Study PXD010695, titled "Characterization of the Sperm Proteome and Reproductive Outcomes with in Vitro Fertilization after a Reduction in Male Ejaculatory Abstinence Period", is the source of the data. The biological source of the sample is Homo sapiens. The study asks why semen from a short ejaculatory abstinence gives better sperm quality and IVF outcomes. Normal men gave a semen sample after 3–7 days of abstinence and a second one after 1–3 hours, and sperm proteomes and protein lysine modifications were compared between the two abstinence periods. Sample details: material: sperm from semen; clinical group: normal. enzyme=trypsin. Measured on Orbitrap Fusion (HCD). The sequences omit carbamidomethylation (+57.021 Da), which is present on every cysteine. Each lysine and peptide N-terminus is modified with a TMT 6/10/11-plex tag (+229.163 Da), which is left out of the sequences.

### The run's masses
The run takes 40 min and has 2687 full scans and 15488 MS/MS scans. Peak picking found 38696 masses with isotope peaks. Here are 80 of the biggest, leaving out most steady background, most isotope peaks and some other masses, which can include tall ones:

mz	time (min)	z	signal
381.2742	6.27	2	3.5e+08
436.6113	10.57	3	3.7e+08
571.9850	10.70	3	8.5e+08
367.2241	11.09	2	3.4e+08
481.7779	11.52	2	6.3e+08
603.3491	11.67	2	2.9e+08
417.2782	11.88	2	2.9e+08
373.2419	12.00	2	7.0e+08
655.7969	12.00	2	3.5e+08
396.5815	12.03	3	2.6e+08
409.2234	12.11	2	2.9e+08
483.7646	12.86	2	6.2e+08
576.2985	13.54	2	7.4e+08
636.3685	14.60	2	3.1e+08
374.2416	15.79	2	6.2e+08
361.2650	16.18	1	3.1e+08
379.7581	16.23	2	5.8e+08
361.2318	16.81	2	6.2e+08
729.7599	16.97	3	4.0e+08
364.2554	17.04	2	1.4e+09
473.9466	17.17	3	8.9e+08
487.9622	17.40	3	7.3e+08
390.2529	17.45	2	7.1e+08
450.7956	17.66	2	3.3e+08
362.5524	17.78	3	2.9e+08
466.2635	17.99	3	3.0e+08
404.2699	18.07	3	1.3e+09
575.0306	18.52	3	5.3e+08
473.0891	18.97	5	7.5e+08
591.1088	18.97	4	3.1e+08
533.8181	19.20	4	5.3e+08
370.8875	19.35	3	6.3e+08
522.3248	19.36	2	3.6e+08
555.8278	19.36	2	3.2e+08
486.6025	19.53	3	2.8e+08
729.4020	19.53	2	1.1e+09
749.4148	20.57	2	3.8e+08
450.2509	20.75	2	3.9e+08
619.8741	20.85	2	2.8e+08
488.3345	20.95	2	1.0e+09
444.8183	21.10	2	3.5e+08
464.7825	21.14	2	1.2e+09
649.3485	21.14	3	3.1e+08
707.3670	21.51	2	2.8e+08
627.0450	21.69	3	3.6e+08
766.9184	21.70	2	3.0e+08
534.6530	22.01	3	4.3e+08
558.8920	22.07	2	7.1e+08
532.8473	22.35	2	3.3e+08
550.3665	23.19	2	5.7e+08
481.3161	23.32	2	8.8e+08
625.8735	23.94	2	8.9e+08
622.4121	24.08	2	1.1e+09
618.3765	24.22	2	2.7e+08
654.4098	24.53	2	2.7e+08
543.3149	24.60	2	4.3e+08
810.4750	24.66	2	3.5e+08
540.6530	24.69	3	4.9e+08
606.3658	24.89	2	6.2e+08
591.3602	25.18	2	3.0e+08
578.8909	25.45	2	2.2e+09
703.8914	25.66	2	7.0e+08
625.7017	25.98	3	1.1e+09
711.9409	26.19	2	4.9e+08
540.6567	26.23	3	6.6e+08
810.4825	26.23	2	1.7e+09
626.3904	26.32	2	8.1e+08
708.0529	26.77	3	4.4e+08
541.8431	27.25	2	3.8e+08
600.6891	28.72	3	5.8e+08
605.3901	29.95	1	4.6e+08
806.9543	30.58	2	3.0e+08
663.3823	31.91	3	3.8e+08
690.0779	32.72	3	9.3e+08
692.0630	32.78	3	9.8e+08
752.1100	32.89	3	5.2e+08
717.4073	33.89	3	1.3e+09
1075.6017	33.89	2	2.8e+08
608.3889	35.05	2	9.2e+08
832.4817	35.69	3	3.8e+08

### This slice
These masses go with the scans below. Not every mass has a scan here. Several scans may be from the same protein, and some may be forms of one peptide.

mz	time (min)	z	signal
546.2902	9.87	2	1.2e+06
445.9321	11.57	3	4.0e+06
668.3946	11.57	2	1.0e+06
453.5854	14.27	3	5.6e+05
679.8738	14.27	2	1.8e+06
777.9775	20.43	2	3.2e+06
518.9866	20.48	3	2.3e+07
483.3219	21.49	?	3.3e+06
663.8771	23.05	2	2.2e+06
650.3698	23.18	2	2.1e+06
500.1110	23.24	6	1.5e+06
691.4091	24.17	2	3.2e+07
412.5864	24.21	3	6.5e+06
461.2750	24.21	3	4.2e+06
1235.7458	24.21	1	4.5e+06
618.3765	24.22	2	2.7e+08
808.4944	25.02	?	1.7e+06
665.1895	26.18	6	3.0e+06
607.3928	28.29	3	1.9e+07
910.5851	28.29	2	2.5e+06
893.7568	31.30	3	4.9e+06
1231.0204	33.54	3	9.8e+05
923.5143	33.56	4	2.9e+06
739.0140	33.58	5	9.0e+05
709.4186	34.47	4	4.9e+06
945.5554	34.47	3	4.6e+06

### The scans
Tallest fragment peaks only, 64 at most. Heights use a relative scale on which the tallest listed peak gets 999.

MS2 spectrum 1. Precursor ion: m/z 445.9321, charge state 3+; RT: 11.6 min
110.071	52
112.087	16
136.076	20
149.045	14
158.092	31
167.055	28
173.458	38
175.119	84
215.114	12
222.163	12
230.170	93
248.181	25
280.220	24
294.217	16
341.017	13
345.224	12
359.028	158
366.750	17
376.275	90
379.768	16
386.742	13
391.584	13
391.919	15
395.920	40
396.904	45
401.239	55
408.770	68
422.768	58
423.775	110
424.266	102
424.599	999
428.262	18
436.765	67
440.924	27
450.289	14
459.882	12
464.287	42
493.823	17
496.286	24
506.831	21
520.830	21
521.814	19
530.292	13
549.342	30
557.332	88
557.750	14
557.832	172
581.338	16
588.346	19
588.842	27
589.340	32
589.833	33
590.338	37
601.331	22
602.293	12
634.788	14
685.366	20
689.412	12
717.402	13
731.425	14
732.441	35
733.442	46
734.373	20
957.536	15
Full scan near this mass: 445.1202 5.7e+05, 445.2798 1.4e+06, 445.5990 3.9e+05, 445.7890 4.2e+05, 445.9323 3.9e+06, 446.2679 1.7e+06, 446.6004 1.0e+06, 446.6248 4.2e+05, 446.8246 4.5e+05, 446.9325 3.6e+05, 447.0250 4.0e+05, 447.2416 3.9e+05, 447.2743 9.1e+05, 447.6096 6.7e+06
Suggested sequence: KAGEM(ox)LGR
Estimated confidence: 90%
Source protein: N-acetyl-D-glucosamine kinase (NAGK, Q9UJ70)
Annotation:
110.071	52 unassigned
112.087	16 immonium R-NH3
136.076	20 unassigned
149.045	14 unassigned
158.092	31 y1-NH3+
167.055	28 unassigned
173.458	38 unassigned
175.119	84 y1+
215.114	12 y2-NH3+
222.163	12 unassigned
230.170	93 whole tag
248.181	25 unassigned
280.220	24 unassigned
294.217	16 b1++
341.017	13 unassigned
345.224	12 y3+
359.028	158 unassigned
366.750	17 unassigned
376.275	90 unassigned
379.768	16 unassigned
386.742	13 unassigned
391.584	13 unassigned
391.919	15 unassigned
395.920	40 unassigned
396.904	45 unassigned
401.239	55 unassigned
408.770	68 unassigned
422.768	58 b4++
423.775	110 unassigned
424.266	102 unassigned
424.599	999 parent-CH4SO+++
428.262	18 y4-CH4SO+
436.765	67 unassigned
440.924	27 unassigned
450.289	14 unassigned
459.882	12 unassigned
464.287	42 unassigned
493.823	17 unassigned
496.286	24 b5++
506.831	21 unassigned
520.830	21 unassigned
521.814	19 unassigned
530.292	13 unassigned
549.342	30 unassigned
557.332	88 unassigned
557.750	14 unassigned
557.832	172 unassigned
581.338	16 b7++
588.346	19 unassigned
588.842	27 unassigned
589.340	32 unassigned
589.833	33 unassigned
590.338	37 unassigned
601.331	22 unassigned
602.293	12 unassigned
634.788	14 unassigned
685.366	20 y7-CH4SO+
689.412	12 unassigned
717.402	13 unassigned
731.425	14 unassigned
732.441	35 unassigned
733.442	46 unassigned
734.373	20 unassigned
957.536	15 unassigned

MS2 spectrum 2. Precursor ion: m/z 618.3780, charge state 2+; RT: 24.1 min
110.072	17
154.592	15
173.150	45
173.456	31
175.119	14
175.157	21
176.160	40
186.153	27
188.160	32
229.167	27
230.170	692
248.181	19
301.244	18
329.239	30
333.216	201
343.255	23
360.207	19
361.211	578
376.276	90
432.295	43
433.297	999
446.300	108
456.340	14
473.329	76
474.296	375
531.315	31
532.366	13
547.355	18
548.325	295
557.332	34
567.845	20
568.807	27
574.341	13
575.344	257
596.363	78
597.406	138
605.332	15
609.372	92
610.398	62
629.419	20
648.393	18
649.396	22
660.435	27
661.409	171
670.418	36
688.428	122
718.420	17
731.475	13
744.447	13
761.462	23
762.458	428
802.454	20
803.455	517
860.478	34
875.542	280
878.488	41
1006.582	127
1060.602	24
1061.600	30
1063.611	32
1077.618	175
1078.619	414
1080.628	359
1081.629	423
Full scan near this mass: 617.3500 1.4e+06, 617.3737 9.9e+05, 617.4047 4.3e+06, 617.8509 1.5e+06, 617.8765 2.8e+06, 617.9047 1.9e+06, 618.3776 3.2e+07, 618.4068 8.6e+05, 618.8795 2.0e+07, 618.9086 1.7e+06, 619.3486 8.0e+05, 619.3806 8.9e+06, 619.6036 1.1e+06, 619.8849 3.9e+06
Suggested sequence: MITIDGK
Estimated confidence: 99%
Source protein: Ras-related protein Rab-2A (RAB2A, P61019)
Annotation:
110.072	17 unassigned
154.592	15 unassigned
173.150	45 unassigned
173.456	31 unassigned
175.119	14 unassigned
175.157	21 unassigned
176.160	40 unassigned
186.153	27 unassigned
188.160	32 unassigned
229.167	27 unassigned
230.170	692 whole tag
248.181	19 unassigned
301.244	18 unassigned
329.239	30 unassigned
333.216	201 a1+
343.255	23 unassigned
360.207	19 unassigned
361.211	578 b1+
376.276	90 y1+
432.295	43 unassigned
433.297	999 y2+
446.300	108 a2+
456.340	14 unassigned
473.329	76 unassigned
474.296	375 b2+
531.315	31 unassigned
532.366	13 unassigned
547.355	18 unassigned
548.325	295 y3+
557.332	34 b3-H2O+
567.845	20 unassigned
568.807	27 unassigned
574.341	13 unassigned
575.344	257 b3+
596.363	78 unassigned
597.406	138 unassigned
605.332	15 unassigned
609.372	92 parent-H2O++
610.398	62 unassigned
629.419	20 unassigned
648.393	18 unassigned
649.396	22 unassigned
660.435	27 a4+
661.409	171 y4+
670.418	36 b4-H2O+
688.428	122 b4+
718.420	17 unassigned
731.475	13 unassigned
744.447	13 y5-H2O+
761.462	23 unassigned
762.458	428 y5+
802.454	20 unassigned
803.455	517 b5+
860.478	34 b6+
875.542	280 y6+
878.488	41 unassigned
1006.582	127 unassigned
1060.602	24 unassigned
1061.600	30 unassigned
1063.611	32 unassigned
1077.618	175 unassigned
1078.619	414 unassigned
1080.628	359 unassigned
1081.629	423 unassigned

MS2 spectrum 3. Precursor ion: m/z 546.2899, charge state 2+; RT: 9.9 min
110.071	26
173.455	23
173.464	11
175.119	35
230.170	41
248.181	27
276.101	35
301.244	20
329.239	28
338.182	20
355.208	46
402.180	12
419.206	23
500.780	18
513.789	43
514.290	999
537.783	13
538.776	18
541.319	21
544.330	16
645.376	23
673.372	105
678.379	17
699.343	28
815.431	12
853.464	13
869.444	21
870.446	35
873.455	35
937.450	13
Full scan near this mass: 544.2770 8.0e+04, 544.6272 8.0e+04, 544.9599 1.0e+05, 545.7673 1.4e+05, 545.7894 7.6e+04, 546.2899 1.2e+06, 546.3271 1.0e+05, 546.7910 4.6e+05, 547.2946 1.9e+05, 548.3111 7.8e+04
Suggested sequence: VSQEPM(ox)R
Estimated confidence: 90%
Source protein: Golgi-associated RAB2 interactor protein 5B (GARIN5B, Q8N5Q1)
Annotation:
110.071	26 unassigned
173.455	23 unassigned
173.464	11 unassigned
175.119	35 y1+
230.170	41 whole tag
248.181	27 unassigned
276.101	35 unassigned
301.244	20 a1+
329.239	28 b1+
338.182	20 unassigned
355.208	46 y3-CH4SO+
402.180	12 y3-NH3+
419.206	23 y3+
500.780	18 unassigned
513.789	43 unassigned
514.290	999 parent-CH4SO++
537.783	13 unassigned
538.776	18 unassigned
541.319	21 unassigned
544.330	16 b3+
645.376	23 a4+
673.372	105 b4+
678.379	17 unassigned
699.343	28 y6-CH4SO+
815.431	12 unassigned
853.464	13 b6-CH4SO+
869.444	21 unassigned
870.446	35 unassigned
873.455	35 unassigned
937.450	13 unassigned

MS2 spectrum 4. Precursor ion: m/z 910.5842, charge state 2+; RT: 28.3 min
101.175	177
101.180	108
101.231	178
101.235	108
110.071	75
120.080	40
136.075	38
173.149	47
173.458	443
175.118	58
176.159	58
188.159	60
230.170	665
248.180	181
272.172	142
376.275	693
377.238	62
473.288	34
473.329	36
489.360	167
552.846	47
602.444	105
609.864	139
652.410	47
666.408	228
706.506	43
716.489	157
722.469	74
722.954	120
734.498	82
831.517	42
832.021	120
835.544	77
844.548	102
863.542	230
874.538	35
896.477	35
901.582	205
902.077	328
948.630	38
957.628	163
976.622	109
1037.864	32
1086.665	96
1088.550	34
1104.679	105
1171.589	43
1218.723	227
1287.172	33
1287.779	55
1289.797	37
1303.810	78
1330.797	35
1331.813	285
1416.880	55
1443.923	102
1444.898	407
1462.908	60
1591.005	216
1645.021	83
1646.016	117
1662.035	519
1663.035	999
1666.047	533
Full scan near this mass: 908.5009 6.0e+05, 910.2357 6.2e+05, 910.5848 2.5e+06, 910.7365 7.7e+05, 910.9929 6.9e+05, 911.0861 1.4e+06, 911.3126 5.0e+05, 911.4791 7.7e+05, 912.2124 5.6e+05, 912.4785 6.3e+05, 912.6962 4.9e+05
Suggested sequence: FKEIQNLIK
Estimated confidence: 99%
Source protein: Isochorismatase domain-containing protein 1 (ISOC1, Q96CN7)
Annotation:
101.175	177 unassigned
101.180	108 unassigned
101.231	178 unassigned
101.235	108 unassigned
110.071	75 unassigned
120.080	40 immonium F
136.075	38 unassigned
173.149	47 unassigned
173.458	443 unassigned
175.118	58 unassigned
176.159	58 unassigned
188.159	60 unassigned
230.170	665 whole tag
248.180	181 unassigned
272.172	142 unassigned
376.275	693 y1+
377.238	62 b1+
473.288	34 unassigned
473.329	36 unassigned
489.360	167 y2+
552.846	47 b5++
602.444	105 y3+
609.864	139 b6++
652.410	47 unassigned
666.408	228 b7++
706.506	43 a2+
716.489	157 y4+
722.469	74 y8++
722.954	120 b8++
734.498	82 b2+
831.517	42 unassigned
832.021	120 unassigned
835.544	77 a3+
844.548	102 y5+
863.542	230 b3+
874.538	35 unassigned
896.477	35 unassigned
901.582	205 parent-H2O++
902.077	328 parent-NH3++
948.630	38 a4+
957.628	163 y6+
976.622	109 b4+
1037.864	32 unassigned
1086.665	96 y7+
1088.550	34 unassigned
1104.679	105 b5+
1171.589	43 unassigned
1218.723	227 b6+
1287.172	33 unassigned
1287.779	55 unassigned
1289.797	37 unassigned
1303.810	78 a7+
1330.797	35 unassigned
1331.813	285 b7+
1416.880	55 unassigned
1443.923	102 y8+
1444.898	407 b8+
1462.908	60 unassigned
1591.005	216 unassigned
1645.021	83 unassigned
1646.016	117 unassigned
1662.035	519 unassigned
1663.035	999 unassigned
1666.047	533 unassigned

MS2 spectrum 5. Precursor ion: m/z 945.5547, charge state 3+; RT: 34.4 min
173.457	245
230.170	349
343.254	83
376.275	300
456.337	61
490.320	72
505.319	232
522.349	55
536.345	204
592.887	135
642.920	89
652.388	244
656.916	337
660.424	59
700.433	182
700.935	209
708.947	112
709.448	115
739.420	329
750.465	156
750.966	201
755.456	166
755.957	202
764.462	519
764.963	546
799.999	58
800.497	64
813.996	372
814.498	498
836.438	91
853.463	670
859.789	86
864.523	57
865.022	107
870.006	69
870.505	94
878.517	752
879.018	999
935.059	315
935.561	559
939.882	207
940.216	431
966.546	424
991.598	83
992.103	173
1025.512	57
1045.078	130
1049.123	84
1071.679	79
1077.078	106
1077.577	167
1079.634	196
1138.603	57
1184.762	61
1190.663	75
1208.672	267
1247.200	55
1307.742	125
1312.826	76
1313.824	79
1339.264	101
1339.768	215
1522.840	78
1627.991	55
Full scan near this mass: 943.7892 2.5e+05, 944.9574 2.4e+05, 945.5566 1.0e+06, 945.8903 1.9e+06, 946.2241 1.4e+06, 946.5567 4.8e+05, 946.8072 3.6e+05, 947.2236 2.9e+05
Suggested sequence: LIKEELQSQVELLNSFEK
Estimated confidence: 99%
Source protein: Tripeptidyl-peptidase 2 (TPP2, P29144)
Annotation:
173.457	245 unassigned
230.170	349 whole tag
343.254	83 b1+
376.275	300 y1+
456.337	61 b2+
490.320	72 unassigned
505.319	232 y2+
522.349	55 unassigned
536.345	204 b5++
592.887	135 b6++
642.920	89 unassigned
652.388	244 y3+
656.916	337 b7++
660.424	59 unassigned
700.433	182 b8++
700.935	209 b8++ M+1
708.947	112 unassigned
709.448	115 unassigned
739.420	329 y4+
750.465	156 unassigned
750.966	201 unassigned
755.456	166 b9-H2O++
755.957	202 b9-H2O++ M+1
764.462	519 b9++
764.963	546 b9++ M+1
799.999	58 unassigned
800.497	64 unassigned
813.996	372 b10++
814.498	498 b10++ M+1
836.438	91 y5-NH3+
853.463	670 y5+
859.789	86 unassigned
864.523	57 unassigned
865.022	107 unassigned
870.006	69 b11-NH3++
870.505	94 b11-NH3++ M+1
878.517	752 b11++
879.018	999 b11++ M+1
935.059	315 b12++
935.561	559 b12++ M+1
939.882	207 parent-NH3+++
940.216	431 parent-NH3+++ M+1
966.546	424 y6+
991.598	83 b13++
992.103	173 b13++ M+1
1025.512	57 unassigned
1045.078	130 unassigned
1049.123	84 unassigned
1071.679	79 b5+
1077.078	106 unassigned
1077.577	167 unassigned
1079.634	196 y7+
1138.603	57 unassigned
1184.762	61 b6+
1190.663	75 y8-H2O+
1208.672	267 y8+
1247.200	55 unassigned
1307.742	125 y9+
1312.826	76 b7+
1313.824	79 b7+ M+1
1339.264	101 unassigned
1339.768	215 unassigned
1522.840	78 y11+
1627.991	55 unassigned

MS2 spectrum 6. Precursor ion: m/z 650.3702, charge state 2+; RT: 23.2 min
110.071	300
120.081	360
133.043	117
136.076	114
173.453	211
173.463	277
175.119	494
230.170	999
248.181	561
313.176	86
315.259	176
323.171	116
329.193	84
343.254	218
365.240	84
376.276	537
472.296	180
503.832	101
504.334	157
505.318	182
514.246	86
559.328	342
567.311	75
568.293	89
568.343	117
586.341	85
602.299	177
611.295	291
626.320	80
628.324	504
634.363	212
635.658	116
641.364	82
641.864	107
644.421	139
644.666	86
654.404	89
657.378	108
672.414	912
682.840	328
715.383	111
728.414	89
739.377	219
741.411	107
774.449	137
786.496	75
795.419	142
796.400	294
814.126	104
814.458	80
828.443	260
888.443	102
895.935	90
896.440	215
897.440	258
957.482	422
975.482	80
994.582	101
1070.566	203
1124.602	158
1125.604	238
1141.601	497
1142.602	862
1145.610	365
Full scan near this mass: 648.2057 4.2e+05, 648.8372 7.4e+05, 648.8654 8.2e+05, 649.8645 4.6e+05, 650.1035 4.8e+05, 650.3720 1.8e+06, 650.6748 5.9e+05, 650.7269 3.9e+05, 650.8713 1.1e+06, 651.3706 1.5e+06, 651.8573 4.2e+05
Suggested sequence: LESLPPQMR
Estimated confidence: 99%
Source protein: Protein flightless-1 homolog (FLII, Q13045)
Annotation:
110.071	300 unassigned
120.081	360 unassigned
133.043	117 unassigned
136.076	114 unassigned
173.453	211 unassigned
173.463	277 unassigned
175.119	494 y1+
230.170	999 whole tag
248.181	561 unassigned
313.176	86 unassigned
315.259	176 a1+
323.171	116 int. PPQ
329.193	84 unassigned
343.254	218 b1+
365.240	84 unassigned
376.276	537 unassigned
472.296	180 b2+
503.832	101 unassigned
504.334	157 unassigned
505.318	182 unassigned
514.246	86 y4-NH3+
559.328	342 b3+
567.311	75 unassigned
568.293	89 unassigned
568.343	117 unassigned
586.341	85 unassigned
602.299	177 unassigned
611.295	291 y5-NH3+
626.320	80 unassigned
628.324	504 y5+
634.363	212 unassigned
635.658	116 unassigned
641.364	82 parent-H2O++
641.864	107 parent-H2O++ M+1
644.421	139 a4+
644.666	86 unassigned
654.404	89 b4-H2O+
657.378	108 unassigned
672.414	912 b4+
682.840	328 unassigned
715.383	111 unassigned
728.414	89 unassigned
739.377	219 unassigned
741.411	107 y6+
774.449	137 unassigned
786.496	75 unassigned
795.419	142 unassigned
796.400	294 unassigned
814.126	104 unassigned
814.458	80 unassigned
828.443	260 y7+
888.443	102 unassigned
895.935	90 unassigned
896.440	215 unassigned
897.440	258 unassigned
957.482	422 y8+
975.482	80 unassigned
994.582	101 b7+
1070.566	203 unassigned
1124.602	158 unassigned
1125.604	238 unassigned
1141.601	497 unassigned
1142.602	862 unassigned
1145.610	365 unassigned

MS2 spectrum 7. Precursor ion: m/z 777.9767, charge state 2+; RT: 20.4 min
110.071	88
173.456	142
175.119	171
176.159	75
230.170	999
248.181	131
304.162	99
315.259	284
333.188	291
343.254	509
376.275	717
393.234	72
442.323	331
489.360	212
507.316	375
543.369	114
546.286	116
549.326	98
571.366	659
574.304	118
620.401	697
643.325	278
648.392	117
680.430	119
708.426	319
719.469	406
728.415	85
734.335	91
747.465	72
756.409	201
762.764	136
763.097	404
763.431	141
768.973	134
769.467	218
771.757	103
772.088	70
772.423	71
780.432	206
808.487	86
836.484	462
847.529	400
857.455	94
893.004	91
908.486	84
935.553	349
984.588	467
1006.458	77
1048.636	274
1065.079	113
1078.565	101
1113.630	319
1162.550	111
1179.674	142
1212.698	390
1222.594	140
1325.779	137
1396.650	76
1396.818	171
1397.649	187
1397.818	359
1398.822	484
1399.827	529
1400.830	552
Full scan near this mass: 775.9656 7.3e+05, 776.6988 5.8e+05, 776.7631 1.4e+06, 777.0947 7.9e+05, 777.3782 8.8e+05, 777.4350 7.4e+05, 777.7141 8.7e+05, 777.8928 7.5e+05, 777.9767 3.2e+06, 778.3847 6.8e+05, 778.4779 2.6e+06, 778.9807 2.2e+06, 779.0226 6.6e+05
Suggested sequence: IVEHQVLMK
Estimated confidence: 99%
Source protein: Calcium/calmodulin-dependent protein kinase type IV (CAMK4, Q16566)
Annotation:
110.071	88 immonium H
173.456	142 unassigned
175.119	171 unassigned
176.159	75 unassigned
230.170	999 whole tag
248.181	131 unassigned
304.162	99 unassigned
315.259	284 a1+
333.188	291 unassigned
343.254	509 b1+
376.275	717 y1+
393.234	72 unassigned
442.323	331 b2+
489.360	212 unassigned
507.316	375 y2+
543.369	114 a3+
546.286	116 unassigned
549.326	98 unassigned
571.366	659 b3+
574.304	118 unassigned
620.401	697 y3+
643.325	278 unassigned
648.392	117 unassigned
680.430	119 a4+
708.426	319 b4+
719.469	406 y4+
728.415	85 unassigned
734.335	91 unassigned
747.465	72 unassigned
756.409	201 unassigned
762.764	136 unassigned
763.097	404 unassigned
763.431	141 unassigned
768.973	134 parent-H2O++
769.467	218 parent-NH3++
771.757	103 unassigned
772.088	70 unassigned
772.423	71 unassigned
780.432	206 unassigned
808.487	86 a5+
836.484	462 b5+
847.529	400 y5+
857.455	94 unassigned
893.004	91 unassigned
908.486	84 unassigned
935.553	349 b6+
984.588	467 y6+
1006.458	77 unassigned
1048.636	274 b7+
1065.079	113 unassigned
1078.565	101 unassigned
1113.630	319 y7+
1162.550	111 unassigned
1179.674	142 b8+
1212.698	390 y8+
1222.594	140 unassigned
1325.779	137 unassigned
1396.650	76 unassigned
1396.818	171 unassigned
1397.649	187 unassigned
1397.818	359 unassigned
1398.822	484 unassigned
1399.827	529 unassigned
1400.830	552 unassigned

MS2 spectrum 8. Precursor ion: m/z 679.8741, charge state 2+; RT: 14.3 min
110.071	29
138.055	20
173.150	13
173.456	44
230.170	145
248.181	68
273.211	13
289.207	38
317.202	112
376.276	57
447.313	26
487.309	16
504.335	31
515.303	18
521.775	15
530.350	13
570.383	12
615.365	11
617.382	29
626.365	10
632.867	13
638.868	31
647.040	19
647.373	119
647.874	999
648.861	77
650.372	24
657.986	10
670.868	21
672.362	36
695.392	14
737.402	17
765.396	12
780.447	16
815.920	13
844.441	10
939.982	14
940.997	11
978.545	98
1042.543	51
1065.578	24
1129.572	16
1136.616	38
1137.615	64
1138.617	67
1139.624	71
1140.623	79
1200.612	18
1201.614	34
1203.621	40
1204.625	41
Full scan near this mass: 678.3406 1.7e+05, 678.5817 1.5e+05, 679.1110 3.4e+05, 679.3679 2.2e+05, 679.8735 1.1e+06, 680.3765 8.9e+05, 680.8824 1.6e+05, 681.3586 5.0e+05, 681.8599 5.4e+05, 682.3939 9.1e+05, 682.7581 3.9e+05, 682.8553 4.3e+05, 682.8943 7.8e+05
Suggested sequence: SPTYSM(ox)AK
Estimated confidence: 90%
Source protein: Protein CIMAP1C (CIMAP1C, Q8IXM7)
Annotation:
110.071	29 unassigned
138.055	20 unassigned
173.150	13 unassigned
173.456	44 unassigned
230.170	145 whole tag
248.181	68 unassigned
273.211	13 unassigned
289.207	38 a1+
317.202	112 b1+
376.276	57 y1+
447.313	26 y2+
487.309	16 a3+
504.335	31 unassigned
515.303	18 b3+
521.775	15 y7++
530.350	13 y3-CH4SO+
570.383	12 unassigned
615.365	11 unassigned
617.382	29 y4-CH4SO+
626.365	10 unassigned
632.867	13 unassigned
638.868	31 unassigned
647.040	19 unassigned
647.373	119 unassigned
647.874	999 parent-CH4SO++
648.861	77 unassigned
650.372	24 unassigned
657.986	10 unassigned
670.868	21 parent-H2O++
672.362	36 unassigned
695.392	14 unassigned
737.402	17 a5+
765.396	12 b5+
780.447	16 y5-CH4SO+
815.920	13 unassigned
844.441	10 y5+
939.982	14 unassigned
940.997	11 unassigned
978.545	98 y7-CH4SO+
1042.543	51 y7+
1065.578	24 unassigned
1129.572	16 unassigned
1136.616	38 unassigned
1137.615	64 unassigned
1138.617	67 unassigned
1139.624	71 unassigned
1140.623	79 unassigned
1200.612	18 unassigned
1201.614	34 unassigned
1203.621	40 unassigned
1204.625	41 unassigned

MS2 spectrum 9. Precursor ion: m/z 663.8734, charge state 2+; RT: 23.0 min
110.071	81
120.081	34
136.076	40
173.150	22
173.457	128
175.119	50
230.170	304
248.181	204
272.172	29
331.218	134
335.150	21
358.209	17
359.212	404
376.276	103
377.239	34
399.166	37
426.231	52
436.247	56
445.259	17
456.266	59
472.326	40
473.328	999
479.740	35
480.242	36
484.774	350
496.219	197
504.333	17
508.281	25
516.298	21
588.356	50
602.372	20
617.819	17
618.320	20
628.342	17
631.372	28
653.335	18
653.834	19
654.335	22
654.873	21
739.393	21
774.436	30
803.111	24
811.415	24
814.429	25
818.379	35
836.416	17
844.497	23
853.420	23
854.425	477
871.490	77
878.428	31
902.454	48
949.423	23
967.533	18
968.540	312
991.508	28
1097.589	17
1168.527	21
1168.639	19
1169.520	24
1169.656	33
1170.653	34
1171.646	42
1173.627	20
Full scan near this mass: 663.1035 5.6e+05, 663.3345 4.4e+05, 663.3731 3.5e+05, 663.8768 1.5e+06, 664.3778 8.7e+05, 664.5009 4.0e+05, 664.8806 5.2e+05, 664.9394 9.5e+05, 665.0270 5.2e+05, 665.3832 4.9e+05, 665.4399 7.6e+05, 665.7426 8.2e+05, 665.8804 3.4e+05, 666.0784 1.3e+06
Suggested sequence: EPPWDPK
Estimated confidence: 90%
Source protein: Golgi-associated RAB2 interactor protein 5B (GARIN5B, Q8N5Q1)
Annotation:
110.071	81 unassigned
120.081	34 unassigned
136.076	40 unassigned
173.150	22 unassigned
173.457	128 unassigned
175.119	50 unassigned
230.170	304 whole tag
248.181	204 unassigned
272.172	29 unassigned
331.218	134 a1+
335.150	21 unassigned
358.209	17 unassigned
359.212	404 b1+
376.276	103 y1+
377.239	34 unassigned
399.166	37 int. PWD
426.231	52 unassigned
436.247	56 y5++
445.259	17 unassigned
456.266	59 b2+
472.326	40 unassigned
473.328	999 y2+
479.740	35 unassigned
480.242	36 unassigned
484.774	350 y6++
496.219	197 int. PPWD
504.333	17 unassigned
508.281	25 unassigned
516.298	21 unassigned
588.356	50 y3+
602.372	20 unassigned
617.819	17 unassigned
618.320	20 unassigned
628.342	17 unassigned
631.372	28 unassigned
653.335	18 unassigned
653.834	19 unassigned
654.335	22 unassigned
654.873	21 parent-H2O++
739.393	21 b4+
774.436	30 y4+
803.111	24 unassigned
811.415	24 unassigned
814.429	25 unassigned
818.379	35 unassigned
836.416	17 b5-H2O+
844.497	23 unassigned
853.420	23 unassigned
854.425	477 b5+
871.490	77 y5+
878.428	31 unassigned
902.454	48 unassigned
949.423	23 unassigned
967.533	18 unassigned
968.540	312 y6+
991.508	28 unassigned
1097.589	17 unassigned
1168.527	21 unassigned
1168.639	19 unassigned
1169.520	24 unassigned
1169.656	33 unassigned
1170.653	34 unassigned
1171.646	42 unassigned
1173.627	20 unassigned

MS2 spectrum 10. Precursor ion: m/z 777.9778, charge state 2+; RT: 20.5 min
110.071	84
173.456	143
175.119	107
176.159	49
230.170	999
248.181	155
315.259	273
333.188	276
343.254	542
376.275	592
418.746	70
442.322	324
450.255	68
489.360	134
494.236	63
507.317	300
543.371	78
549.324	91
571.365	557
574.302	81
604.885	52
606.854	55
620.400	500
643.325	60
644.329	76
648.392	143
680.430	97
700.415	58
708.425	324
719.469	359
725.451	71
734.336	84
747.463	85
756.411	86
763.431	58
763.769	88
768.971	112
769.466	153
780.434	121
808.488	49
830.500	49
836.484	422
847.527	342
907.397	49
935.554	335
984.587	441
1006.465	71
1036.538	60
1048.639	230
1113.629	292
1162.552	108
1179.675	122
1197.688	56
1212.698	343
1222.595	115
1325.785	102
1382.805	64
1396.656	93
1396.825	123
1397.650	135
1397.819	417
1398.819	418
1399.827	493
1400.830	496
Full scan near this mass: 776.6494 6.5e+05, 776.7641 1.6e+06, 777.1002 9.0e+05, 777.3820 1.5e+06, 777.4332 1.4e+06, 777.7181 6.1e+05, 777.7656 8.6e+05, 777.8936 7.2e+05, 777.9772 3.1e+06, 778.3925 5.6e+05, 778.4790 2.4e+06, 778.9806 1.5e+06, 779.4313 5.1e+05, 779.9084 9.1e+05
The same precursor as scan 7 and at about the same time. Shared peaks include scan 7's y1+, y2+, y3+, y4+, y5+, y6+, y7+ and y8+.
Suggested sequence: IVEHQVLMK
Estimated confidence: 99%
Source protein: Calcium/calmodulin-dependent protein kinase type IV (CAMK4, Q16566)
Annotation:
110.071	84 immonium H
173.456	143 unassigned
175.119	107 unassigned
176.159	49 unassigned
230.170	999 whole tag
248.181	155 unassigned
315.259	273 a1+
333.188	276 unassigned
343.254	542 b1+
376.275	592 y1+
418.746	70 b5++
442.322	324 b2+
450.255	68 unassigned
489.360	134 unassigned
494.236	63 int. VEHQ
507.317	300 y2+
543.371	78 a3+
549.324	91 unassigned
571.365	557 b3+
574.302	81 unassigned
604.885	52 unassigned
606.854	55 y8++
620.400	500 y3+
643.325	60 unassigned
644.329	76 unassigned
648.392	143 unassigned
680.430	97 a4+
700.415	58 unassigned
708.425	324 b4+
719.469	359 y4+
725.451	71 unassigned
734.336	84 unassigned
747.463	85 unassigned
756.411	86 unassigned
763.431	58 unassigned
763.769	88 unassigned
768.971	112 parent-H2O++
769.466	153 parent-NH3++
780.434	121 unassigned
808.488	49 a5+
830.500	49 y5-NH3+
836.484	422 b5+
847.527	342 y5+
907.397	49 unassigned
935.554	335 b6+
984.587	441 y6+
1006.465	71 unassigned
1036.538	60 unassigned
1048.639	230 b7+
1113.629	292 y7+
1162.552	108 unassigned
1179.675	122 b8+
1197.688	56 unassigned
1212.698	343 y8+
1222.595	115 unassigned
1325.785	102 unassigned
1382.805	64 unassigned
1396.656	93 unassigned
1396.825	123 unassigned
1397.650	135 unassigned
1397.819	417 unassigned
1398.819	418 unassigned
1399.827	493 unassigned
1400.830	496 unassigned

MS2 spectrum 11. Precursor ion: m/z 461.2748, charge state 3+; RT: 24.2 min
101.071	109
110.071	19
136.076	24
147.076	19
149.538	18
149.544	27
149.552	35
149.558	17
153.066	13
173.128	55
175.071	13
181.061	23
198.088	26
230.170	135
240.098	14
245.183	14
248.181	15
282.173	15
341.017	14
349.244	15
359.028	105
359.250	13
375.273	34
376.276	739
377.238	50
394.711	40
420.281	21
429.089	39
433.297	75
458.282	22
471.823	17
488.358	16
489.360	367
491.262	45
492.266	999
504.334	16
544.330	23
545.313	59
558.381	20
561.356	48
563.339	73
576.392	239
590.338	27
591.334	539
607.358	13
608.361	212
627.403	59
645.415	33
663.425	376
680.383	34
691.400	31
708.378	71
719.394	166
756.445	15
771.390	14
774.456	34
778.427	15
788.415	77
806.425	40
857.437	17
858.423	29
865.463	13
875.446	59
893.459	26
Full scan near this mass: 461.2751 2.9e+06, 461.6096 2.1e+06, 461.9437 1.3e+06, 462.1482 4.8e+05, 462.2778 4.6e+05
Suggested sequence: FDVQSSLK
Estimated confidence: 99%
Source protein: Tripeptidyl-peptidase 2 (TPP2, P29144)
Annotation:
101.071	109 immonium Q
110.071	19 unassigned
136.076	24 unassigned
147.076	19 int. SS-CO
149.538	18 unassigned
149.544	27 unassigned
149.552	35 unassigned
149.558	17 unassigned
153.066	13 unassigned
173.128	55 unassigned
175.071	13 int. SS
181.061	23 unassigned
198.088	26 unassigned
230.170	135 whole tag
240.098	14 unassigned
245.183	14 y2++
248.181	15 unassigned
282.173	15 unassigned
341.017	14 unassigned
349.244	15 a1+
359.028	105 unassigned
359.250	13 y1-NH3+
375.273	34 unassigned
376.276	739 y1+
377.238	50 b1+
394.711	40 unassigned
420.281	21 unassigned
429.089	39 unassigned
433.297	75 unassigned
458.282	22 unassigned
471.823	17 unassigned
488.358	16 unassigned
489.360	367 y2+
491.262	45 unassigned
492.266	999 b2+
504.334	16 unassigned
544.330	23 unassigned
545.313	59 unassigned
558.381	20 y3-H2O+
561.356	48 unassigned
563.339	73 a3+
576.392	239 y3+
590.338	27 unassigned
591.334	539 b3+
607.358	13 unassigned
608.361	212 unassigned
627.403	59 unassigned
645.415	33 y4-H2O+
663.425	376 y4+
680.383	34 unassigned
691.400	31 a4+
708.378	71 unassigned
719.394	166 b4+
756.445	15 unassigned
771.390	14 unassigned
774.456	34 y5-NH3+
778.427	15 a5+
788.415	77 b5-H2O+
806.425	40 b5+
857.437	17 unassigned
858.423	29 unassigned
865.463	13 a6+
875.446	59 b6-H2O+
893.459	26 b6+

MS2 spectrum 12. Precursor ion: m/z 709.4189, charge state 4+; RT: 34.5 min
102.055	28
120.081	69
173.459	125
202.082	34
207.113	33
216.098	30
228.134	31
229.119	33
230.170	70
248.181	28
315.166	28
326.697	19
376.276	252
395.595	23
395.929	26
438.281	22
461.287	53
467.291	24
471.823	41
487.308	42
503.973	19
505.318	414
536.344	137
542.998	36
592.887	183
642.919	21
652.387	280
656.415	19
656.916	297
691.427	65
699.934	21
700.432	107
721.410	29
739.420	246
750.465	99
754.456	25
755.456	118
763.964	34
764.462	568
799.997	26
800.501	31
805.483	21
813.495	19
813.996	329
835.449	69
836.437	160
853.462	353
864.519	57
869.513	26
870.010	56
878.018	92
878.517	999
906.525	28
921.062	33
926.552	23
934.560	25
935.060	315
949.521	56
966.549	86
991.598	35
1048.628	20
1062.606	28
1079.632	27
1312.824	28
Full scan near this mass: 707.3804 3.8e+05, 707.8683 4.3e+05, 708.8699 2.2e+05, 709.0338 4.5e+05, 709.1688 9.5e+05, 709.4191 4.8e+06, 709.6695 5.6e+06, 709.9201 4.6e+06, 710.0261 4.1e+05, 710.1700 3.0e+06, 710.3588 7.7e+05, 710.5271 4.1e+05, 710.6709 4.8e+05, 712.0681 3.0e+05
Same neutral mass as scan 5, in a different charge state and at about the same time. Recurring here: that scan's b13++, y1+, y2+, y3+, y4+, y5+, y6+ and y7+.
Suggested sequence: LIKEELQSQVELLNSFEK
Estimated confidence: 99%
Source protein: Tripeptidyl-peptidase 2 (TPP2, P29144)
Annotation:
102.055	28 immonium E
120.081	69 immonium F
173.459	125 unassigned
202.082	34 int. NS
207.113	33 unassigned
216.098	30 int. QS
228.134	31 int. QV
229.119	33 int. VE
230.170	70 whole tag
248.181	28 unassigned
315.166	28 int. SQV
326.697	19 y3++
376.276	252 y1+
395.595	23 unassigned
395.929	26 unassigned
438.281	22 unassigned
461.287	53 unassigned
467.291	24 unassigned
471.823	41 b4++
487.308	42 y2-H2O+
503.973	19 unassigned
505.318	414 y2+
536.344	137 b5++
542.998	36 unassigned
592.887	183 b6++
642.919	21 unassigned
652.387	280 y3+
656.415	19 unassigned
656.916	297 b7++
691.427	65 b8-H2O++
699.934	21 unassigned
700.432	107 b8++
721.410	29 y4-H2O+
739.420	246 y4+
750.465	99 unassigned
754.456	25 unassigned
755.456	118 b9-H2O++
763.964	34 unassigned
764.462	568 b9++
799.997	26 unassigned
800.501	31 unassigned
805.483	21 b10-NH3++
813.495	19 unassigned
813.996	329 b10++
835.449	69 y5-H2O+
836.437	160 y5-NH3+
853.462	353 y5+
864.519	57 unassigned
869.513	26 b11-H2O++
870.010	56 b11-NH3++
878.018	92 unassigned
878.517	999 b11++
906.525	28 unassigned
921.062	33 unassigned
926.552	23 b12-NH3++
934.560	25 unassigned
935.060	315 b12++
949.521	56 y6-NH3+
966.549	86 y6+
991.598	35 b13++
1048.628	20 b14++
1062.606	28 y7-NH3+
1079.632	27 y7+
1312.824	28 b7+

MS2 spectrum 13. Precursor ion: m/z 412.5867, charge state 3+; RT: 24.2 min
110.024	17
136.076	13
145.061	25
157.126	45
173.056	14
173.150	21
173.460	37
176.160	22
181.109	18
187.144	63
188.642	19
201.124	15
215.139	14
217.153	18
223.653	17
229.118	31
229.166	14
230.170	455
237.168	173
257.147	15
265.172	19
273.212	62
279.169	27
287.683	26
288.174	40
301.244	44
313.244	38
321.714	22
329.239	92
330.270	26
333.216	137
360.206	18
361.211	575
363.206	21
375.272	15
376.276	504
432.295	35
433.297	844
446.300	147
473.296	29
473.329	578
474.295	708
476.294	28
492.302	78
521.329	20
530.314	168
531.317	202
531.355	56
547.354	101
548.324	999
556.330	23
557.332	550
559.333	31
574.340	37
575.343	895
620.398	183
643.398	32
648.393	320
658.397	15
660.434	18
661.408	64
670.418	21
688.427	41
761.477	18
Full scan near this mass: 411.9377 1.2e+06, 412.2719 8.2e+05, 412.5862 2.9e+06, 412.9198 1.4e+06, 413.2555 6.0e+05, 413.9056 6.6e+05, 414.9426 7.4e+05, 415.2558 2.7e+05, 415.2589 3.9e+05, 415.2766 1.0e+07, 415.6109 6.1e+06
Same neutral mass as scan 2, at another charge and at about the same time. The peaks in common include that scan's b1+, b2+, b3+, b4+, y1+, y2+, y3+ and y4+.
Suggested sequence: MITIDGK
Estimated confidence: 99%
Source protein: Ras-related protein Rab-2A (RAB2A, P61019)
Annotation:
110.024	17 unassigned
136.076	13 unassigned
145.061	25 int. DG-CO
157.126	45 unassigned
173.056	14 int. DG
173.150	21 unassigned
173.460	37 unassigned
176.160	22 unassigned
181.109	18 unassigned
187.144	63 int. IT-CO
188.642	19 y1++
201.124	15 int. ID-CO
215.139	14 int. IT
217.153	18 y2++
223.653	17 unassigned
229.118	31 int. ID
229.166	14 unassigned
230.170	455 whole tag
237.168	173 unassigned
257.147	15 unassigned
265.172	19 unassigned
273.212	62 unassigned
279.169	27 unassigned
287.683	26 unassigned
288.174	40 unassigned
301.244	44 unassigned
313.244	38 unassigned
321.714	22 unassigned
329.239	92 unassigned
330.270	26 unassigned
333.216	137 a1+
360.206	18 unassigned
361.211	575 b1+
363.206	21 unassigned
375.272	15 unassigned
376.276	504 y1+
432.295	35 unassigned
433.297	844 y2+
446.300	147 a2+
473.296	29 unassigned
473.329	578 unassigned
474.295	708 b2+
476.294	28 unassigned
492.302	78 unassigned
521.329	20 unassigned
530.314	168 y3-H2O+
531.317	202 unassigned
531.355	56 unassigned
547.354	101 unassigned
548.324	999 y3+
556.330	23 unassigned
557.332	550 b3-H2O+
559.333	31 unassigned
574.340	37 unassigned
575.343	895 b3+
620.398	183 unassigned
643.398	32 y4-H2O+
648.393	320 unassigned
658.397	15 unassigned
660.434	18 a4+
661.408	64 y4+
670.418	21 b4-H2O+
688.427	41 b4+
761.477	18 unassigned

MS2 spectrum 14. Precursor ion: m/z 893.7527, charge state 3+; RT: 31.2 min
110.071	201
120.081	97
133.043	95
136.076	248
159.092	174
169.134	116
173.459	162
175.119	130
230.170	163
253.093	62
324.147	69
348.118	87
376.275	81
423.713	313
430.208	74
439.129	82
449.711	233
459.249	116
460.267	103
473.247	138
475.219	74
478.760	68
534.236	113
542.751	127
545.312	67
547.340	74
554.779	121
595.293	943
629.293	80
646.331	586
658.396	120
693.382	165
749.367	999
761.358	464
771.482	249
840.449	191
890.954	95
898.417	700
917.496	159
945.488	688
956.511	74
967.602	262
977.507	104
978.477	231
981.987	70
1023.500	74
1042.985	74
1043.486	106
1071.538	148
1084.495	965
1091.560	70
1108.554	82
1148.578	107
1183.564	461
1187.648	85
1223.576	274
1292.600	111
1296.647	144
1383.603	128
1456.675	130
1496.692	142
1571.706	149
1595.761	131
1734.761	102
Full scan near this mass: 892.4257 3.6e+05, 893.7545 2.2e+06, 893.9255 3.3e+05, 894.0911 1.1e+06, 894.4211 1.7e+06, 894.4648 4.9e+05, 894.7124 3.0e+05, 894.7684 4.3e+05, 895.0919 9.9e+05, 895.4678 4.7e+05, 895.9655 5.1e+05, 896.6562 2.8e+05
Suggested sequence: YSDPGPVYDCLVWHDGEVWR
Estimated confidence: 99%
Source protein: Tripeptidyl-peptidase 2 (TPP2, P29144)
Annotation:
110.071	201 immonium H
120.081	97 unassigned
133.043	95 immonium C(cam)
136.076	248 immonium Y
159.092	174 immonium W
169.134	116 unassigned
173.459	162 unassigned
175.119	130 y1+
230.170	163 whole tag
253.093	62 int. HD
324.147	69 int. WH
348.118	87 unassigned
376.275	81 unassigned
423.713	313 unassigned
430.208	74 unassigned
439.129	82 int. YDC
449.711	233 y7++
459.249	116 unassigned
460.267	103 y3+
473.247	138 unassigned
475.219	74 int. PVYD
478.760	68 unassigned
534.236	113 y8-NH3++
542.751	127 y8++
545.312	67 unassigned
547.340	74 unassigned
554.779	121 unassigned
595.293	943 b3+
629.293	80 int. PGPVYD
646.331	586 y5+
658.396	120 unassigned
693.382	165 unassigned
749.367	999 b5+
761.358	464 y6+
771.482	249 unassigned
840.449	191 unassigned
890.954	95 unassigned
898.417	700 y7+
917.496	159 a7+
945.488	688 b7+
956.511	74 unassigned
967.602	262 unassigned
977.507	104 unassigned
978.477	231 unassigned
981.987	70 unassigned
1023.500	74 unassigned
1042.985	74 y17++
1043.486	106 y17++ M+1
1071.538	148 unassigned
1084.495	965 y8+
1091.560	70 unassigned
1108.554	82 b8+
1148.578	107 unassigned
1183.564	461 y9+
1187.648	85 unassigned
1223.576	274 b9+
1292.600	111 unassigned
1296.647	144 y10+
1383.603	128 b10+
1456.675	130 y11+
1496.692	142 b11+
1571.706	149 y12+
1595.761	131 b12+
1734.761	102 y13+

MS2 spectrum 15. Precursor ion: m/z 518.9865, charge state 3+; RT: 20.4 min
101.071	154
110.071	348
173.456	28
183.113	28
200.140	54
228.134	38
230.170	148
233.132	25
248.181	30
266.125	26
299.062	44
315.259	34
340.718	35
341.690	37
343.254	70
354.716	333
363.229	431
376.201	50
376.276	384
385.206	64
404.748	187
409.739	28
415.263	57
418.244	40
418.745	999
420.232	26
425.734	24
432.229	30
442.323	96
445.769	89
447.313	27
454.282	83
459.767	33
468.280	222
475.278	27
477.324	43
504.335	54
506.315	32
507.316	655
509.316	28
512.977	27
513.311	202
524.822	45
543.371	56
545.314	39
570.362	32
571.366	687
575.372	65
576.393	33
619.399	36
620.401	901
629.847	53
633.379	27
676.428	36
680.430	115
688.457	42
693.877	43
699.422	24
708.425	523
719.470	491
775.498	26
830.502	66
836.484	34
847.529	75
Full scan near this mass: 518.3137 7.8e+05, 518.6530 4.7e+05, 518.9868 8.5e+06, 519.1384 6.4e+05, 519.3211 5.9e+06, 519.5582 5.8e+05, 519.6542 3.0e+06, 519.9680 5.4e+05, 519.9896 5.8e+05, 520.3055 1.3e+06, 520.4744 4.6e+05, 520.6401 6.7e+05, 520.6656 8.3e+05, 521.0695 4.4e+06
Same neutral mass as scan 7, in a different charge state and at about the same time. Shared peaks include that scan's b3+, b4+, b5+, y1+, y2+, y3+, y4+ and y5+.
Suggested sequence: IVEHQVLMK
Estimated confidence: 99%
Source protein: Calcium/calmodulin-dependent protein kinase type IV (CAMK4, Q16566)
Annotation:
101.071	154 immonium Q
110.071	348 immonium H
173.456	28 unassigned
183.113	28 unassigned
200.140	54 int. QV-CO
228.134	38 int. QV
230.170	148 whole tag
233.132	25 unassigned
248.181	30 unassigned
266.125	26 int. HQ
299.062	44 unassigned
315.259	34 a1+
340.718	35 unassigned
341.690	37 unassigned
343.254	70 b1+
354.716	333 b4++
363.229	431 unassigned
376.201	50 unassigned
376.276	384 y1+
385.206	64 unassigned
404.748	187 unassigned
409.739	28 b5-H2O++
415.263	57 unassigned
418.244	40 unassigned
418.745	999 b5++
420.232	26 unassigned
425.734	24 unassigned
432.229	30 unassigned
442.323	96 b2+
445.769	89 unassigned
447.313	27 unassigned
454.282	83 unassigned
459.767	33 b6-NH3++
468.280	222 b6++
475.278	27 unassigned
477.324	43 unassigned
504.335	54 unassigned
506.315	32 unassigned
507.316	655 y2+
509.316	28 unassigned
512.977	27 unassigned
513.311	202 parent-NH3+++
524.822	45 b7++
543.371	56 a3+
545.314	39 unassigned
570.362	32 unassigned
571.366	687 b3+
575.372	65 unassigned
576.393	33 unassigned
619.399	36 unassigned
620.401	901 y3+
629.847	53 unassigned
633.379	27 unassigned
676.428	36 unassigned
680.430	115 a4+
688.457	42 unassigned
693.877	43 unassigned
699.422	24 unassigned
708.425	523 b4+
719.470	491 y4+
775.498	26 unassigned
830.502	66 y5-NH3+
836.484	34 b5+
847.529	75 y5+

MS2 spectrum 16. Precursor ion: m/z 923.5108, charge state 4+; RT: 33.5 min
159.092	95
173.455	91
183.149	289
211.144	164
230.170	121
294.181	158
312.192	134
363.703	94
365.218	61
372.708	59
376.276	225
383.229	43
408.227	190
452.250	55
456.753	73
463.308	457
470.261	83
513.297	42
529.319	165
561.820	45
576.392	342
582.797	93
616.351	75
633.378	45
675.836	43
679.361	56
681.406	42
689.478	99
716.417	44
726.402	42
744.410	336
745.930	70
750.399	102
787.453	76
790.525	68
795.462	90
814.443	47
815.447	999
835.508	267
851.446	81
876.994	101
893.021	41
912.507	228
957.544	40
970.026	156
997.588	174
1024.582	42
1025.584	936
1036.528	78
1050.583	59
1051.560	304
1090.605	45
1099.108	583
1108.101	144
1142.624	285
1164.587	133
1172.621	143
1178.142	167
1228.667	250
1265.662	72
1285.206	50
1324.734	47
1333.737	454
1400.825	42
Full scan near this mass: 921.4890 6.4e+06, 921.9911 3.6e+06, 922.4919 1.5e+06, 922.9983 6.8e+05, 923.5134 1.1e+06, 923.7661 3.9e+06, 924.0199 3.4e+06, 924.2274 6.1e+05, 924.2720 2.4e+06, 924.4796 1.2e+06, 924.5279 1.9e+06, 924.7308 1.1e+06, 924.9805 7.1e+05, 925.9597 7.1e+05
Suggested sequence: EGISQAPIPLTASPWEDLRPSPLSETLISK
Estimated confidence: 90%
Source protein: Golgi-associated RAB2 interactor protein 5B (GARIN5B, Q8N5Q1)
Annotation:
159.092	95 immonium W
173.455	91 unassigned
183.149	289 int. PI-CO
211.144	164 int. PI
230.170	121 whole tag
294.181	158 int. PLT-H2O
312.192	134 int. PLT
363.703	94 unassigned
365.218	61 unassigned
372.708	59 unassigned
376.276	225 y1+
383.229	43 int. PLTA
408.227	190 unassigned
452.250	55 unassigned
456.753	73 unassigned
463.308	457 y2+
470.261	83 int. PLTAS
513.297	42 unassigned
529.319	165 b3+
561.820	45 unassigned
576.392	342 y3+
582.797	93 unassigned
616.351	75 b4+
633.378	45 unassigned
675.836	43 unassigned
679.361	56 unassigned
681.406	42 unassigned
689.478	99 y4+
716.417	44 a5+
726.402	42 b5-H2O+
744.410	336 b5+
745.930	70 unassigned
750.399	102 unassigned
787.453	76 a6+
790.525	68 y5+
795.462	90 unassigned
814.443	47 unassigned
815.447	999 b6+
835.508	267 y13++
851.446	81 unassigned
876.994	101 unassigned
893.021	41 y14++
912.507	228 b7+
957.544	40 y15++
970.026	156 unassigned
997.588	174 a8+
1024.582	42 unassigned
1025.584	936 b8+
1036.528	78 unassigned
1050.583	59 y16++
1051.560	304 unassigned
1090.605	45 y17-NH3++
1099.108	583 y17++
1108.101	144 unassigned
1142.624	285 y18++
1164.587	133 unassigned
1172.621	143 unassigned
1178.142	167 y19++
1228.667	250 y20++
1265.662	72 unassigned
1285.206	50 y21++
1324.734	47 y22-H2O++
1333.737	454 y22++
1400.825	42 y11+

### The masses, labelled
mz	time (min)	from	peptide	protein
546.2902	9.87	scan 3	VSQEPM(ox)R	GARIN5B
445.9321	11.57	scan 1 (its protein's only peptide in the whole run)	KAGEM(ox)LGR	NAGK (rests on one peptide)
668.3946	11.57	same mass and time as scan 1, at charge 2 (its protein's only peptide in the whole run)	KAGEM(ox)LGR	NAGK (rests on one peptide)
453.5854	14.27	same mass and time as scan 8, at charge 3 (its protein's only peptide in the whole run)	SPTYSM(ox)AK	CIMAP1C (rests on one peptide)
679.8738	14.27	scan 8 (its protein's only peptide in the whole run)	SPTYSM(ox)AK	CIMAP1C (rests on one peptide)
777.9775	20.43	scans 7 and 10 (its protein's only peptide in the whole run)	IVEHQVLMK	CAMK4 (rests on one peptide)
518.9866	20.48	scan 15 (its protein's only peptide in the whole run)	IVEHQVLMK	CAMK4 (rests on one peptide)
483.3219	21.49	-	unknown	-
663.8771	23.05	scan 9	EPPWDPK	GARIN5B
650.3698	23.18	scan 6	LESLPPQMR	FLII
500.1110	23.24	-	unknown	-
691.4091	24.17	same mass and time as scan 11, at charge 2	FDVQSSLK	TPP2
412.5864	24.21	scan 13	MITIDGK	RAB2A
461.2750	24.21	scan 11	FDVQSSLK	TPP2
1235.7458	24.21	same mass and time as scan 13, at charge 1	MITIDGK	RAB2A
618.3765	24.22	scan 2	MITIDGK	RAB2A
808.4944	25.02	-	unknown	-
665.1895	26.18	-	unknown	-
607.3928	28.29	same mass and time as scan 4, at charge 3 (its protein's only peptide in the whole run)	FKEIQNLIK	ISOC1 (rests on one peptide)
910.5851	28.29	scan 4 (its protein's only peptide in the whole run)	FKEIQNLIK	ISOC1 (rests on one peptide)
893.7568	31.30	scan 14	YSDPGPVYDCLVWHDGEVWR	TPP2
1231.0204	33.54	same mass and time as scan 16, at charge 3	EGISQAPIPLTASPWEDLRPSPLSETLISK	GARIN5B
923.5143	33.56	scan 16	EGISQAPIPLTASPWEDLRPSPLSETLISK	GARIN5B
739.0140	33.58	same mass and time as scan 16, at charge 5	EGISQAPIPLTASPWEDLRPSPLSETLISK	GARIN5B
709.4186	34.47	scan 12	LIKEELQSQVELLNSFEK	TPP2
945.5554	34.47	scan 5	LIKEELQSQVELLNSFEK	TPP2

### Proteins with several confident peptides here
- Scans 3, 9 and 16: 3 peptides of Golgi-associated RAB2 interactor protein 5B (GARIN5B, Q8N5Q1). These scans cover residues 785-791, 810-839 and 853-859 of its 922 residues.
- Scans 5, 11, 12 and 14: 3 peptides of Tripeptidyl-peptidase 2 (TPP2, P29144). These scans cover residues 169-186, 188-207 and 773-780 of its 1249 residues.